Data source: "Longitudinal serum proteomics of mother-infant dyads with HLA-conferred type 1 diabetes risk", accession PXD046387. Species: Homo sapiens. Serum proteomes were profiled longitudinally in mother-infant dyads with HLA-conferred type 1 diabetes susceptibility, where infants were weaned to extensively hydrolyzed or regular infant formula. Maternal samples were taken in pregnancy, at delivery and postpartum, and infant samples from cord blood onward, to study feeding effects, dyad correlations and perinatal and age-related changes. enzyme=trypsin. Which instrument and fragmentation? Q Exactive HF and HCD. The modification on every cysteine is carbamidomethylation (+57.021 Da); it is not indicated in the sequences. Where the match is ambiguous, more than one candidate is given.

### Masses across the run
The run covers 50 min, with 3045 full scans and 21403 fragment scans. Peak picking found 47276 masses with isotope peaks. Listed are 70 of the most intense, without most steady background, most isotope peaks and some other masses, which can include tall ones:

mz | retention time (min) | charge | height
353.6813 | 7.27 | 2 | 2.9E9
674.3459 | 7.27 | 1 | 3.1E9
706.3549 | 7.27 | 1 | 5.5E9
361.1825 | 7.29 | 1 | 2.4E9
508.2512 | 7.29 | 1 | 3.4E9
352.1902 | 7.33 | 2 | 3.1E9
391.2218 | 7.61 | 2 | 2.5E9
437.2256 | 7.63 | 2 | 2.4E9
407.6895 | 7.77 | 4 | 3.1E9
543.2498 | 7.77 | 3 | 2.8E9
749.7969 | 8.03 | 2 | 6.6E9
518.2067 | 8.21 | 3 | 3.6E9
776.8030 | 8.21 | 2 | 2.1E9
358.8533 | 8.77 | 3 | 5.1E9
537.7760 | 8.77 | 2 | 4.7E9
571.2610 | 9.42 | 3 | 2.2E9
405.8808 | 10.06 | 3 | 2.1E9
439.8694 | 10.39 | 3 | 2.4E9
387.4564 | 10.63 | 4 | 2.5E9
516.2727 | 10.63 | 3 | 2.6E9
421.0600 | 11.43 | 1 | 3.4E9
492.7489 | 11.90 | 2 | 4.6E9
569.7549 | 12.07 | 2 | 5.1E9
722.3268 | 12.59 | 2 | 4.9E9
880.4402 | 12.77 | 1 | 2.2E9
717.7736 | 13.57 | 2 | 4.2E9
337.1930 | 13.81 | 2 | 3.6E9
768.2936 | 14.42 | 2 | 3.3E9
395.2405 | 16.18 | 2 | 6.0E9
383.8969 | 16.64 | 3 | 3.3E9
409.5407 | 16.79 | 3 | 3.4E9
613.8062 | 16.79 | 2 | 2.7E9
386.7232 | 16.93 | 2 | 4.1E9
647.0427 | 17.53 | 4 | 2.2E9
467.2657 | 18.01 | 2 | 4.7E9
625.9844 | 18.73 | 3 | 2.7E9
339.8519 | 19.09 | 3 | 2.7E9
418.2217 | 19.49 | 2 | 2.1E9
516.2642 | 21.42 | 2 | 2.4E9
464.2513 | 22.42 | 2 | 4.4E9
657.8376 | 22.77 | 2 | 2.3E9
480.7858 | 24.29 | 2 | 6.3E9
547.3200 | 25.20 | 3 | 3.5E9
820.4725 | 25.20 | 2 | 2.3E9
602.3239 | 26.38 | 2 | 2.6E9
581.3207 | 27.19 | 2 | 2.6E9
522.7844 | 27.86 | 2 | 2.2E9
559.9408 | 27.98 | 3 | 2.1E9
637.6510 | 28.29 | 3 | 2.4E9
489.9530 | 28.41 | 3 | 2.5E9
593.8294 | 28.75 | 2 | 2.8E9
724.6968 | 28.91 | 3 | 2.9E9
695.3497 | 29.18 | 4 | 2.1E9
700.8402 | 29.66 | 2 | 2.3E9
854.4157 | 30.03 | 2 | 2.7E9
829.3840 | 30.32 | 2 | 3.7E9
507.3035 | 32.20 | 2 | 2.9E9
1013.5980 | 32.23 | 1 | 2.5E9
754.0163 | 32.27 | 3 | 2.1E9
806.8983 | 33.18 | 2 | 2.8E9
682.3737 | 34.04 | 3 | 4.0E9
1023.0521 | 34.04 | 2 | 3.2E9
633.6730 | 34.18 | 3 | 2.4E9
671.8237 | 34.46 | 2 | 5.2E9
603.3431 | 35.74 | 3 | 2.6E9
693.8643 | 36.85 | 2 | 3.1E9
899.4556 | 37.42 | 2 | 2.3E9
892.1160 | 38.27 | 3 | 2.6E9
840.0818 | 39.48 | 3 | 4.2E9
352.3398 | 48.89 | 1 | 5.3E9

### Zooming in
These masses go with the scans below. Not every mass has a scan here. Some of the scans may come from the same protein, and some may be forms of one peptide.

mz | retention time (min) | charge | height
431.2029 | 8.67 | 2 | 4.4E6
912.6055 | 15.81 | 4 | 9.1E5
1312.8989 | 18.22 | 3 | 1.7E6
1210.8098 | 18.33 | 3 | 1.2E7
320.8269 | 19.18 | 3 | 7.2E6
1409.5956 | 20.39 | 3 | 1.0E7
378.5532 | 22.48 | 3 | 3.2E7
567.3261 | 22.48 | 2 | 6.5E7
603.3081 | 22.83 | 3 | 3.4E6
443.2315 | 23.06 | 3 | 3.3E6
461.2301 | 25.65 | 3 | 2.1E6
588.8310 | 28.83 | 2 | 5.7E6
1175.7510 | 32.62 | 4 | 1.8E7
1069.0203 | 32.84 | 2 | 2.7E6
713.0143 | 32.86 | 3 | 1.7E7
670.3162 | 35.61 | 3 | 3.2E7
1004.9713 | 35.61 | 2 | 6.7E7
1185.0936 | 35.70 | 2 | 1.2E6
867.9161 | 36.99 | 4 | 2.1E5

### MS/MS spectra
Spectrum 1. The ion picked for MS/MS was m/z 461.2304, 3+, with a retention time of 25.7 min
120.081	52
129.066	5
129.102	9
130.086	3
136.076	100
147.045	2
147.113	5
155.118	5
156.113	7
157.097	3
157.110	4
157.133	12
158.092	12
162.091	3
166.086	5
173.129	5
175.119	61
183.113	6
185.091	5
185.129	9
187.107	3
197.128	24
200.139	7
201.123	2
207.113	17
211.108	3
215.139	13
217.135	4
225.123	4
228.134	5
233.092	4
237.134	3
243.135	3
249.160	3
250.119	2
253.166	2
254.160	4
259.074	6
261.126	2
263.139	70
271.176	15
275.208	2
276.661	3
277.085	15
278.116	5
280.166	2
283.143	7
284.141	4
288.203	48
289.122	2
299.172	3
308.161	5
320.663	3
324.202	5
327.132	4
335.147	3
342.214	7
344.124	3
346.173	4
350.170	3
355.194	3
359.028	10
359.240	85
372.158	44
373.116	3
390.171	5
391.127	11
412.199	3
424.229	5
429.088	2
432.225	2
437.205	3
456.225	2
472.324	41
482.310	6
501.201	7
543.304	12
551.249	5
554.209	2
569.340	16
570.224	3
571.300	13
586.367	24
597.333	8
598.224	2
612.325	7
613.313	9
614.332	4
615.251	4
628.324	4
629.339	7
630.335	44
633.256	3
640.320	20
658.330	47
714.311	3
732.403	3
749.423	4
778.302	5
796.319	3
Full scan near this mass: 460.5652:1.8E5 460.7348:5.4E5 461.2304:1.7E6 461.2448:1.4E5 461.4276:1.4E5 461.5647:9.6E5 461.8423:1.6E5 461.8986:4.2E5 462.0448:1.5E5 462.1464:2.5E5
Sequence: EIM(+15.99)ENYNIALR (near certain)
Annotated peaks: imm Y (136.076), y1-H2O+ (157.110), int. IA-CO (157.133), y1-NH3+ (158.092), y1+ (175.119), int. IA (185.129), int. NI-CO (200.139), a2+ (215.139), b2-H2O+ (225.123), int. NI (228.134), b2+ (243.135), int. NY-CO (250.119), int. M(+15.99)E-H2O (259.074), int. IM(+15.99) (261.126), y2-NH3+ (271.176), int. M(+15.99)E (277.085), int. NY (278.116), y2+ (288.203), int. NIA (299.172), y3-NH3+ (342.214), y3+ (359.240), b3-H2O+ (372.158), int. M(+15.99)EN-H2O (373.116), b3+ (390.171), int. M(+15.99)EN (391.127), y4+ (472.324), b4-H2O+ (501.201), y5-NH3+ (569.340), y5+ (586.367), b5+ (633.256), y6-NH3+ (732.403), y6+ (749.423), b6-H2O+ (778.302), b6+ (796.319)

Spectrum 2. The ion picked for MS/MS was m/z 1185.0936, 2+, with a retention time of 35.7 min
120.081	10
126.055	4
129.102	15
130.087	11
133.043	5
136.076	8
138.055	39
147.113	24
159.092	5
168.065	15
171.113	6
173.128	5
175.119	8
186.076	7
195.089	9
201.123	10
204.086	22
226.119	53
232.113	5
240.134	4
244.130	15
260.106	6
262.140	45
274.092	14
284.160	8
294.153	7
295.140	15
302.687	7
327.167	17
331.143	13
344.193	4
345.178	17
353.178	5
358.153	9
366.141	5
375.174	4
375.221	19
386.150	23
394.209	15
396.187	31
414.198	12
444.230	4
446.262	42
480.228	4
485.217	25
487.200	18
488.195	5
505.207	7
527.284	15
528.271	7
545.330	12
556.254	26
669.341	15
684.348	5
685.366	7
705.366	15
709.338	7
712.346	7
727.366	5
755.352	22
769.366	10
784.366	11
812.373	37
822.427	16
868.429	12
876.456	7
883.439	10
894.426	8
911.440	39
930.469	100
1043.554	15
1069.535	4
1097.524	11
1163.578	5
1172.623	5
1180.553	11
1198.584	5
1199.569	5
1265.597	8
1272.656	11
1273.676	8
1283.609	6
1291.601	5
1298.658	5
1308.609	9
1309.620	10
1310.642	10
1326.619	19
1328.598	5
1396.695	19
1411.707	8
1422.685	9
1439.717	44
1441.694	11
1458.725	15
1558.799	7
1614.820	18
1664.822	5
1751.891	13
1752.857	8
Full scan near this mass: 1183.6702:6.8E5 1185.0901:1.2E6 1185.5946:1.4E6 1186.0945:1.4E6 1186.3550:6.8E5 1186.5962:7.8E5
Sequence: (+43.01)-SITCIHGVWTQLPQCVAIDK (likely)
Annotated peaks: y1-H2O+ (129.102), y1-NH3+ (130.087), imm C(cam) (133.043), y1+ (147.113), imm W (159.092), int. VA (171.113), int. HG (195.089), b2-H2O+ (226.119), int. CV-CO (232.113), b2+ (244.130), int. CV (260.106), y2+ (262.140), b3-H2O+ (327.167), int. CVA (331.143), b3+ (345.178), y3+ (375.221), int. PQC (386.150), int. CVAI (444.230), y4+ (446.262), int. PQCV (485.217), b4-H2O+ (487.200), b4+ (505.207), y5+ (545.330), int. PQCVA (556.254), int. PQCVAI (669.341), y6+ (705.366), b6+ (755.352), b7+ (812.373), y15++ (876.456), b8+ (911.440), y8+ (930.469), y9+ (1043.554), b9+ (1097.524), b10-H2O+ (1180.553), y11+ (1272.656), b11-H2O+ (1308.609), b11-H2O+ isotope (1309.620), b11+ (1326.619), b12-NH3+ (1422.685), b12+ (1439.717), y12+ (1458.725), y14+ (1614.820), b14+ (1664.822), y15+ (1751.891)

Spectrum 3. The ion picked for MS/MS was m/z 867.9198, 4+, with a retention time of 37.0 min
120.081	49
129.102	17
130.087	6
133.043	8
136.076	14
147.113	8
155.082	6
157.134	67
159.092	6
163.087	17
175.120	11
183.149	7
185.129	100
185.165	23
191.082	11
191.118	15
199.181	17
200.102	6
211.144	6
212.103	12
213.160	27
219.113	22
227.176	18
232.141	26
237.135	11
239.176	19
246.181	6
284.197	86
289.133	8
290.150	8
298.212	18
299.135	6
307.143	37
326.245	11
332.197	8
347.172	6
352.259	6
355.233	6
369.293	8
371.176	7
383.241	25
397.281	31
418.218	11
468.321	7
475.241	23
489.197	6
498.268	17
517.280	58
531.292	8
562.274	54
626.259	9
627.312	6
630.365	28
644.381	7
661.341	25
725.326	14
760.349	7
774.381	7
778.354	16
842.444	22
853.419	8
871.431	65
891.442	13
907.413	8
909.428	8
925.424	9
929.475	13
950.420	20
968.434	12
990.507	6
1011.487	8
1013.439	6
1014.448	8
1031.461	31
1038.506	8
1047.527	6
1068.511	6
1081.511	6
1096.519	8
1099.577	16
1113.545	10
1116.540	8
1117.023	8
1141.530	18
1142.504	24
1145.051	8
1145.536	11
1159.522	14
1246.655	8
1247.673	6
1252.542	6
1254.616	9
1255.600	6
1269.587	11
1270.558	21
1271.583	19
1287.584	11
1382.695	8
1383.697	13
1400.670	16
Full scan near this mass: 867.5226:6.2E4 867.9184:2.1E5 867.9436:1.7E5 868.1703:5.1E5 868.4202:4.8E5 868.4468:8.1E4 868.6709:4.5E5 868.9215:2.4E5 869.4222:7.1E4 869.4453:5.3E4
Sequence: (+43.01)-FSCKPGFTIVGPNSVQCYHFGLSPDLPICK (long shot)
Annotated peaks: imm F (120.081), y1-H2O+ (129.102), y1-NH3+ (130.087), imm C(cam) (133.043), imm Y (136.076), y1+ (147.113), a1+ (163.087), b1+ (191.082), y2-H2O+ (289.133), int. PNS (299.135), y2+ (307.143), int. PIC (371.176), y4+ (517.280), y5+ (630.365), y7+ (842.444), y15-NH3++ (909.428), y8+ (929.475), b8-H2O+ (950.420), b8+ (968.434), b9+ (1081.511), y10+ (1099.577), y19++ (1116.540), y20++ (1145.051), y11+ (1246.655), y12+ (1383.697)

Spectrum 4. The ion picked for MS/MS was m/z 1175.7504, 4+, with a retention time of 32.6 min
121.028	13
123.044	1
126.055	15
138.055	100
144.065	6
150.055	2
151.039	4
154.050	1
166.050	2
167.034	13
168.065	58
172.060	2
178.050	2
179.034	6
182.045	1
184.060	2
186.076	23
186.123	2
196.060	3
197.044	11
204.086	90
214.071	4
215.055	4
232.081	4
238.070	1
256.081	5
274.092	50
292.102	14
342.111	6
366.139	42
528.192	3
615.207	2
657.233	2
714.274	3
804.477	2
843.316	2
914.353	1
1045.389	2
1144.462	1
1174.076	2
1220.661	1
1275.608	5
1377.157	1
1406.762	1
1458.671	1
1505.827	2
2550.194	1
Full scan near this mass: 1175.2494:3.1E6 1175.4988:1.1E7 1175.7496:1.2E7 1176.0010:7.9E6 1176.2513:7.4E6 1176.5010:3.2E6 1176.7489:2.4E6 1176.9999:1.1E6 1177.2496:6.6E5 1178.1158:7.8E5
Sequence: LAGKPTHVNVSVVMAEVDGTCY, glycosylated (about 2353 Da of glycan, composition uncertain) (very likely)
Annotated peaks: HexNAc fragment (138.055), HexNAc fragment (144.065), HexNAc-2H2O (168.065), HexNAc-H2O (186.076), int. GK (186.123), HexNAc (204.086), y2+ (342.111), HexHexNAc (366.139), Hex2HexNAc (528.192), y5+ (615.207), y6+ (714.274), b8+ (804.477), y7+ (843.316), y8+ (914.353), y9+ (1045.389), y10+ (1144.462), Y0++ (1174.076), Y1++ (1275.608), Y2++ (1377.157), Y1+ (2550.194)

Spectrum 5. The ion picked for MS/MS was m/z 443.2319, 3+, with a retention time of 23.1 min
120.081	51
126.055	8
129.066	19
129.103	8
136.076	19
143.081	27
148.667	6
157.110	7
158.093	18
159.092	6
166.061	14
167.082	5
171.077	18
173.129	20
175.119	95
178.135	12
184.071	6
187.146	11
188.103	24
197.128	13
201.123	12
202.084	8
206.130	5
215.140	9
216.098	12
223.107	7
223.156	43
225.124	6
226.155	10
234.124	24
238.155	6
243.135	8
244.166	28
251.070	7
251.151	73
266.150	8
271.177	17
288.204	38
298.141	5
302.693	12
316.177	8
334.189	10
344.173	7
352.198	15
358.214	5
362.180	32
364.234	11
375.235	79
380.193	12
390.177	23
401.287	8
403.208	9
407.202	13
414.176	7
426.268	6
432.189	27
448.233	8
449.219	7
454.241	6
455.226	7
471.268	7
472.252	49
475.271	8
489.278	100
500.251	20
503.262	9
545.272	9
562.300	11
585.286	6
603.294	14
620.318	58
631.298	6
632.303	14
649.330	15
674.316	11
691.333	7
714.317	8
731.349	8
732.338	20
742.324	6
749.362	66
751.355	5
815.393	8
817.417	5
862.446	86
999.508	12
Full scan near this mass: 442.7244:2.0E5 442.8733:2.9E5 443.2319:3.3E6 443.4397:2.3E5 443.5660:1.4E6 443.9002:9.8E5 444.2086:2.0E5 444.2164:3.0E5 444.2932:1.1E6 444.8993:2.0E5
Sequence: NTLHLQ(+0.98)MNSLR (near certain)
Annotated peaks: y1-H2O+ (157.110), y1-NH3+ (158.093), int. SL-CO (173.129), y1+ (175.119), int. NS-H2O (184.071), int. TL-CO (187.146), a2+ (188.103), int. TL-H2O (197.128), int. SL (201.123), int. NS (202.084), int. TL (215.140), b2+ (216.098), int. LH-CO (223.156), int. LQ(+0.98) (243.135), int. LH (251.151), y2-NH3+ (271.177), y2+ (288.204), int. TLH-H2O (334.189), int. TLH (352.198), int. LHL (364.234), y3+ (375.235), int. HLQ(+0.98) (380.193), b4-H2O+ (448.233), b4-NH3+ (449.219), y4-H2O+ (471.268), y4-NH3+ (472.252), y4+ (489.278), y8++ (500.251), b5-NH3+ (562.300), y5-NH3+ (603.294), y5+ (620.318), y6-H2O+ (731.349), y6-NH3+ (732.338), y6+ (749.362), y7+ (862.446), y8+ (999.508)

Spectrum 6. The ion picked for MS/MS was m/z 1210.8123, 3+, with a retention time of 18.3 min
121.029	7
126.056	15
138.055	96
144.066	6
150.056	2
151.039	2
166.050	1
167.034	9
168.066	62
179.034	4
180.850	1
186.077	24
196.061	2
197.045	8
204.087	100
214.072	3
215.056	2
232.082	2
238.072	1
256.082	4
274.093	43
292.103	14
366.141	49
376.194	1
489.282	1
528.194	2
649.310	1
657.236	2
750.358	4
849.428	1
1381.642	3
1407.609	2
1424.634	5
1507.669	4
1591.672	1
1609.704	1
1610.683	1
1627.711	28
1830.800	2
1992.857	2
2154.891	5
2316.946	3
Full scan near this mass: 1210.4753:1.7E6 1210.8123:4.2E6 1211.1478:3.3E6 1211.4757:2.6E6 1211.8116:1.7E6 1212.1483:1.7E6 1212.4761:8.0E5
Sequence: MDGASN(+2204.77)VTCINSR via the M+1 peak (very likely)
Annotated peaks: HexNAc fragment (138.055), HexNAc fragment (144.066), HexNAc-2H2O (168.066), HexNAc-H2O (186.077), HexNAc (204.087), NeuAc-H2O (274.093), NeuAc (292.103), HexHexNAc (366.141), y3+ (376.194), y4+ (489.282), Hex2HexNAc (528.194), y5+ (649.310), HexHexNAcNeuAc (657.236), y6+ (750.358), y7+ (849.428), Y0+ (1424.634), Y1+ (1627.711), Y2+ (1830.800), Y3+ (1992.857), Y4+ (2154.891), Y5+ (2316.946)

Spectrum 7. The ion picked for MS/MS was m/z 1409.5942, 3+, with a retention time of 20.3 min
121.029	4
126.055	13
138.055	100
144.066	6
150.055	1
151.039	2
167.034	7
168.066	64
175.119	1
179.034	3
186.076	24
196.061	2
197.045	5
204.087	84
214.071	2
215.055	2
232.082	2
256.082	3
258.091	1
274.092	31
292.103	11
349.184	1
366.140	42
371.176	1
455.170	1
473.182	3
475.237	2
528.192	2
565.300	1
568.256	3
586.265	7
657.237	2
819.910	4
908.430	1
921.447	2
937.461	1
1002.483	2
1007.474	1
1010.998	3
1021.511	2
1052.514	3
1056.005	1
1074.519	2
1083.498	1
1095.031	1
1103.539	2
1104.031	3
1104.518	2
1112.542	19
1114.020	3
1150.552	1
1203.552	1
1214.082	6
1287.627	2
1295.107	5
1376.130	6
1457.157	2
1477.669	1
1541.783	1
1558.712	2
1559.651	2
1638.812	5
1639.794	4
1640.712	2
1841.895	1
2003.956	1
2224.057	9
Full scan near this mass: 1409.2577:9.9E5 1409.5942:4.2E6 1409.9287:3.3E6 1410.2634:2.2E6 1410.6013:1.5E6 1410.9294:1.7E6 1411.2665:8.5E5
Sequence: IPCSQPPQIEHGTIN(+2204.77)SSR via the M+1 peak (very likely)
Annotated peaks: HexNAc fragment (138.055), HexNAc fragment (144.066), HexNAc-2H2O (168.066), y1+ (175.119), HexNAc-H2O (186.076), HexNAc (204.087), int. PC (258.091), NeuAc-H2O (274.092), NeuAc (292.103), y3+ (349.184), HexHexNAc (366.140), b3+ (371.176), int. PCSQ (473.182), Hex2HexNAc (528.192), int. PPQIE (565.300), b5-H2O+ (568.256), b5+ (586.265), HexHexNAcNeuAc (657.237), b8+ (908.430), Y0++ (1010.998), b9+ (1021.511), Y1++ (1112.542), b10+ (1150.552), Y2++ (1214.082), b11+ (1287.627), Y3++ (1295.107), Y4++ (1376.130), Y5++ (1457.157), Y1+ (2224.057)

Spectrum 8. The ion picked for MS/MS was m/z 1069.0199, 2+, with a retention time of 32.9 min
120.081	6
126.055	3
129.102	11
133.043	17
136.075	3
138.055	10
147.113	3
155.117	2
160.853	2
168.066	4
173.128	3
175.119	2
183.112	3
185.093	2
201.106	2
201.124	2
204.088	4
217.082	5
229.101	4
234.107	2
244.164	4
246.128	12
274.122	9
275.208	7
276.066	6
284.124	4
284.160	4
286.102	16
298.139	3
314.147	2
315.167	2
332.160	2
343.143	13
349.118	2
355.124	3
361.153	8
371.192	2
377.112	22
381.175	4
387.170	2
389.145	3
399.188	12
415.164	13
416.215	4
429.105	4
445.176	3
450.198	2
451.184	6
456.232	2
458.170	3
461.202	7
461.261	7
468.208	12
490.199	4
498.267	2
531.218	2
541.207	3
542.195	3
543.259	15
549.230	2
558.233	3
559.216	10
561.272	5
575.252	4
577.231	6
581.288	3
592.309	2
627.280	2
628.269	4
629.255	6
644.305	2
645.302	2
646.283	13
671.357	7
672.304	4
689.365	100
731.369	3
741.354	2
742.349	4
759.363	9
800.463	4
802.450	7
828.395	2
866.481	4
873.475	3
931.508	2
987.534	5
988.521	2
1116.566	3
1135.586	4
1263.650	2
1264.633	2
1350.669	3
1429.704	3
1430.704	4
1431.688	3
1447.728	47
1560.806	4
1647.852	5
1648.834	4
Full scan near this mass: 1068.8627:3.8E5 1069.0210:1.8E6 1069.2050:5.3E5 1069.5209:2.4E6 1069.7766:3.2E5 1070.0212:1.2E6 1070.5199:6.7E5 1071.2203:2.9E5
Sequence: TDCLSLPSFENAIPMGEKK (near certain)
Annotated peaks: imm F (120.081), y1-H2O+ (129.102), imm C(cam) (133.043), y1+ (147.113), int. LS-CO (173.128), int. LS-H2O (183.112), int. PS (185.093), int. PM-CO (201.106), int. LS (201.124), b2+ (217.082), int. PM (229.101), int. CL-CO (246.128), int. CL (274.122), y2+ (275.208), int. DC (276.066), int. GEK (315.167), int. PSF (332.160), int. CLS-H2O (343.143), a3+ (349.118), int. CLS (361.153), b3+ (377.112), int. PMGE (415.164), int. PSFE (461.202), b4+ (490.199), int. PMGEK (543.259), b5-H2O+ (559.216), b5+ (577.231), y5+ (592.309), int. PSFENA (646.283), y6-H2O+ (671.357), b6-H2O+ (672.304), y6+ (689.365), y7+ (802.450), y8+ (873.475), y9+ (987.534), y10+ (1116.566), y11+ (1263.650), y12+ (1350.669), y13-H2O+ (1429.704), y13-NH3+ (1430.704), y13+ (1447.728), y14+ (1560.806), y15+ (1647.852)

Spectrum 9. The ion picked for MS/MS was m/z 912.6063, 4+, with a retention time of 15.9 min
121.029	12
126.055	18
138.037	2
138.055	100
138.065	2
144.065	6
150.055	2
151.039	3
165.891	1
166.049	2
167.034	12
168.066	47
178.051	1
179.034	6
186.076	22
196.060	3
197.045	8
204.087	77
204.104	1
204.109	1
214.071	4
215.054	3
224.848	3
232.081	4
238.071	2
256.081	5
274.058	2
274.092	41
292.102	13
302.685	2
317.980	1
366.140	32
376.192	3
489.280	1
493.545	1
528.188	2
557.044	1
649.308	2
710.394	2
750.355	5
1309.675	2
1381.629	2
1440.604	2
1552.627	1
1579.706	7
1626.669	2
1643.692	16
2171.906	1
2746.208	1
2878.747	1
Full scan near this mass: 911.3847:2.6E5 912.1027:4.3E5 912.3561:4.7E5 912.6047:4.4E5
Sequence: M(+15.99)DGASN(+2204.77)VTCINSR via the M+2 peak (very likely)
Annotated peaks: HexNAc fragment (138.055), HexNAc fragment (144.065), HexNAc-2H2O (168.066), HexNAc-H2O (186.076), HexNAc (204.087), NeuAc-H2O (274.092), NeuAc (292.102), HexHexNAc (366.140), y3+ (376.192), y4+ (489.280), Hex2HexNAc (528.188), y5+ (649.308), y6+ (750.355), Y0+ (1440.604), Y1+ (1643.692)

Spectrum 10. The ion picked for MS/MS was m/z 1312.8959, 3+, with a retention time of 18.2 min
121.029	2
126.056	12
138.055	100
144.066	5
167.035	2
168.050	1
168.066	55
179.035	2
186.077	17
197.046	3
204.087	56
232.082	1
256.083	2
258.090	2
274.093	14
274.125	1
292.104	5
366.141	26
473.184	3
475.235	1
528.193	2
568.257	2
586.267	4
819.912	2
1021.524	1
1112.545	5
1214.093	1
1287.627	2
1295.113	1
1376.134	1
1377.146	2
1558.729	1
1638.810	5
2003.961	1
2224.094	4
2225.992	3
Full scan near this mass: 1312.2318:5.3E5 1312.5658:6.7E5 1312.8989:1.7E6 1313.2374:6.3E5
Sequence: no confident match

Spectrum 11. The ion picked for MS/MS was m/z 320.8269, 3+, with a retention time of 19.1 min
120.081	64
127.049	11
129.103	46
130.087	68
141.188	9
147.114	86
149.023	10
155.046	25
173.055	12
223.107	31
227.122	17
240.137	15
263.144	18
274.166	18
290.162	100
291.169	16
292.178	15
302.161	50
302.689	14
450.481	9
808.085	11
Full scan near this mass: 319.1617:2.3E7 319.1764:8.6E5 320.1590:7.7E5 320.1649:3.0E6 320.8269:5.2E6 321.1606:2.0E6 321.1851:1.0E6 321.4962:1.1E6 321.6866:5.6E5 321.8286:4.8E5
Sequence: no peptide assigned

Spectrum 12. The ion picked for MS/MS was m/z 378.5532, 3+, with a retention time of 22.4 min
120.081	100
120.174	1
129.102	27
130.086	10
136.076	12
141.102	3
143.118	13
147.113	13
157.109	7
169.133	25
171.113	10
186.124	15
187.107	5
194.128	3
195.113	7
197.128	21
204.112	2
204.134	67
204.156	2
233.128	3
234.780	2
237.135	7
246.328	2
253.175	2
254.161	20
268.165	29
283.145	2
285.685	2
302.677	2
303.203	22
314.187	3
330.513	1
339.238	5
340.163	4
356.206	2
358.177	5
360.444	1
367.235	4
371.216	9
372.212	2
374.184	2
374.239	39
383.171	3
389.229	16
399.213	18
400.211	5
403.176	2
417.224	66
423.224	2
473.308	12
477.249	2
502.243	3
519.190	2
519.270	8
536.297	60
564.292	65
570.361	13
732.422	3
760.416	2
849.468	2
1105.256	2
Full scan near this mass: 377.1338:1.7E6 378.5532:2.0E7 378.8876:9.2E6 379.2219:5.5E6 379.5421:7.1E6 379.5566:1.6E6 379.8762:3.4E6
Sequence: RPYFPVAVGK (near certain)
Annotated peaks: imm F (120.081), y1-H2O+ (129.102), y1-NH3+ (130.086), imm Y (136.076), int. VA-CO (143.118), y1+ (147.113), int. PV-CO (169.133), int. VA (171.113), y2-H2O+ (186.124), y2-NH3+ (187.107), int. PV (197.128), y2+ (204.134), b2-NH3+ (237.135), b2+ (254.161), int. PVA (268.165), y6++ (285.685), y3+ (303.203), int. PVAV (367.235), y4+ (374.239), a3+ (389.229), b3-H2O+ (399.213), b3+ (417.224), y5+ (473.308), a4+ (536.297), b4+ (564.292), y6+ (570.361), a6+ (732.422), b6+ (760.416)
Probably co-isolated: MRDVVLFEK/3 at m/z 379.54, with b3+ (403.176), y3+ (423.224), b4+ (502.243), y7+ (849.468)

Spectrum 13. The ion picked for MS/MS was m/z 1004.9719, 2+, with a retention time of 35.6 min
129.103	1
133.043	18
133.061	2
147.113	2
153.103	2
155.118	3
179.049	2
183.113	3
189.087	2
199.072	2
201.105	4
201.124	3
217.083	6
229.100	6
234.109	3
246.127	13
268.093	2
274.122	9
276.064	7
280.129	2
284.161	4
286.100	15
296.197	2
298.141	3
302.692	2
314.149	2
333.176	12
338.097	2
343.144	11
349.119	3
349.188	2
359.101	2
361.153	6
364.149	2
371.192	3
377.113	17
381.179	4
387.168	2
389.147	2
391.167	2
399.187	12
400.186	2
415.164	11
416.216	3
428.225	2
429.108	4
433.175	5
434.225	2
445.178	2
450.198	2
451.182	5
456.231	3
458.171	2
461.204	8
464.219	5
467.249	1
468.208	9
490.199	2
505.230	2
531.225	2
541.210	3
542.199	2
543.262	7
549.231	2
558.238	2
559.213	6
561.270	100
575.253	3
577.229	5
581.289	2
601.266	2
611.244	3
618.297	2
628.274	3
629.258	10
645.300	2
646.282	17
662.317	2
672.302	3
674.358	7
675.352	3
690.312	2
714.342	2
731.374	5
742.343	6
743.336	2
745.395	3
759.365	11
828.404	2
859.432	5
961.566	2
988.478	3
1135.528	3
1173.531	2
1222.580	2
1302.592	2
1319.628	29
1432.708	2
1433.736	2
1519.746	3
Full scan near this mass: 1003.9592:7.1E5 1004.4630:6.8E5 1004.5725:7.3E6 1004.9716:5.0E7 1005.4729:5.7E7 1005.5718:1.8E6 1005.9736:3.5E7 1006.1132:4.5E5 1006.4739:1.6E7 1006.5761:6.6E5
Against scan 8, this peptide measures about 128.10 Da lighter. Recurring here: scan 8's b2+, b3+, b4+, b5+ and y1+. Moved by the same mass: scan 8's y5+ to 464.219 (y4+ here), y6+ to 561.270 (y5+ here), y7+ to 674.358 (y6+ here), y8+ to 745.395 (y7+ here), y9+ to 859.432 (y8+ here).
Sequence: TDCLSLPSFENAIPMGEK (near certain)
Annotated peaks: y1-H2O+ (129.103), imm C(cam) (133.043), y1+ (147.113), int. LS-H2O (183.113), a2+ (189.087), b2-H2O+ (199.072), int. PM-CO (201.105), int. LS (201.124), b2+ (217.083), int. PM (229.100), int. CL-CO (246.127), int. CL (274.122), int. DC (276.064), y3+ (333.176), int. CLS-H2O (343.144), a3+ (349.119), b3-H2O+ (359.101), int. CLS (361.153), int. SFE (364.149), b3+ (377.113), int. DCL (389.147), int. PMGE (415.164), int. PSFE (461.204), y4+ (464.219), b4+ (490.199), y5-H2O+ (543.262), a5+ (549.231), b5-H2O+ (559.213), y5+ (561.270), b5+ (577.229), int. PSFENA (646.282), a6+ (662.317), b6-H2O+ (672.302), y6+ (674.358), b6+ (690.312), y7+ (745.395), y8+ (859.432), y9+ (988.478), y11+ (1222.580), y12-NH3+ (1302.592), y12+ (1319.628), y13+ (1432.708), y14+ (1519.746)

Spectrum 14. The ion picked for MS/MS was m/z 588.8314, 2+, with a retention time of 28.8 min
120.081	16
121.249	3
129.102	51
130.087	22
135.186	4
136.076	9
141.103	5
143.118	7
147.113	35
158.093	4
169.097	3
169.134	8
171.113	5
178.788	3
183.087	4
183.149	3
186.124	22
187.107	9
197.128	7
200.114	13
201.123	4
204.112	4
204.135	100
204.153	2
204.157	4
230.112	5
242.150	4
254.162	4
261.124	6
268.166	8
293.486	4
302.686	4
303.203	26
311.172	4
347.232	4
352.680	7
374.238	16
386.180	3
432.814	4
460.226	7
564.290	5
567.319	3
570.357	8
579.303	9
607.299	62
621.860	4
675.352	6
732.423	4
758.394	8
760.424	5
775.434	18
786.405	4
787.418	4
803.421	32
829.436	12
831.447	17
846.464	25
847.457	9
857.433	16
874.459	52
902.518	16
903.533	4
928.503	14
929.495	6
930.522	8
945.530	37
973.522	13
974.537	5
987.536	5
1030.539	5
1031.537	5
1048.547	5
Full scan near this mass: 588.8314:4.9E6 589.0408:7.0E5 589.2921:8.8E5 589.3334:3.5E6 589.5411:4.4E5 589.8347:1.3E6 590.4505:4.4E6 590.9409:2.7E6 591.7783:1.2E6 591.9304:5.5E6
Compared with scan 12, this peptide measures about 43.01 Da heavier. Shared peaks include scan 12's y1+, y2+, y3+, y4+ and y6+. Shifted by that mass: scan 12's b3+ to 460.226, b4+ to 607.299, b6+ to 803.421.
Sequence: (+43.01)-RPYFPVAVGK (very likely)
Annotated peaks: imm F (120.081), y1-H2O+ (129.102), y1-NH3+ (130.087), imm Y (136.076), int. VA-CO (143.118), y1+ (147.113), int. PV-CO (169.134), int. VA (171.113), y2-H2O+ (186.124), y2-NH3+ (187.107), int. PV (197.128), b1+ (200.114), y2+ (204.135), int. PY (261.124), int. PVA (268.166), y3+ (303.203), b5++ (352.680), y4+ (374.238), b3+ (460.226), y6+ (570.357), a4+ (579.303), b4+ (607.299), int. PYFPVA (675.352), b6+ (803.421), a7+ (846.464), b7-NH3+ (857.433), b7+ (874.459), a8+ (945.530), b8+ (973.522), b9+ (1030.539), b9+ isotope (1031.537)

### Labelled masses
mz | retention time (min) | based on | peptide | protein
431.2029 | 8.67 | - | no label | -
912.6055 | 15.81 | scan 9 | M(+15.99)DGASN(+2204.77)VTCINSR via the M+2 peak | CFH
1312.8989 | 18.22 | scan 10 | no label | -
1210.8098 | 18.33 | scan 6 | MDGASN(+2204.77)VTCINSR via the M+1 peak | CFH
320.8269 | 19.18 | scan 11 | no label | -
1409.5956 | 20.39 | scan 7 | IPCSQPPQIEHGTIN(+2204.77)SSR via the M+1 peak | CFH
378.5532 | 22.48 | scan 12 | RPYFPVAVGK | CFH (or a close relative)
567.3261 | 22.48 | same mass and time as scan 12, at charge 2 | RPYFPVAVGK | CFH (or a close relative)
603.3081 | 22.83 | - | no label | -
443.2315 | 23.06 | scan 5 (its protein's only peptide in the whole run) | NTLHLQ(+0.98)MNSLR | IGHV3-38-3 (rests on one peptide)
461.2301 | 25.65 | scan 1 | EIM(+15.99)ENYNIALR | CFH (or a close relative)
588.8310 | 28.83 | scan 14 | (+43.01)-RPYFPVAVGK | CFH (or a close relative)
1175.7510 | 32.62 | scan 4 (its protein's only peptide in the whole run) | LAGKPTHVNVSVVMAEVDGTCY, glycosylated (about 2353 Da of glycan, composition uncertain) | IGHA1 (rests on one peptide)
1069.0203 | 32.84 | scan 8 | TDCLSLPSFENAIPMGEKK | CFH
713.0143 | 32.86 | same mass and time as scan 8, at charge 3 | TDCLSLPSFENAIPMGEKK | CFH
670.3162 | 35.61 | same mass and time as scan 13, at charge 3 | TDCLSLPSFENAIPMGEK | CFH
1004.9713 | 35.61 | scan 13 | TDCLSLPSFENAIPMGEK | CFH
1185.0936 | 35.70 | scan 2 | (+43.01)-SITCIHGVWTQLPQCVAIDK (uncertain) | CFH, if the peptide is right
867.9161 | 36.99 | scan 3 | (+43.01)-FSCKPGFTIVGPNSVQCYHFGLSPDLPICK (only a guess) | CFH, if the peptide is right

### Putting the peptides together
- Scans 1, 6, 7, 8, 9, 12, 13 and 14: 6 peptides of Complement factor H (CFH, P08603). These scans cover residues 342-351, 868-885, 987-1005, 1024-1036 and 1172-1182 of its 1231 residues. 2 of the peptides could also come from a close relative. Scans 2 and 3 may belong here too.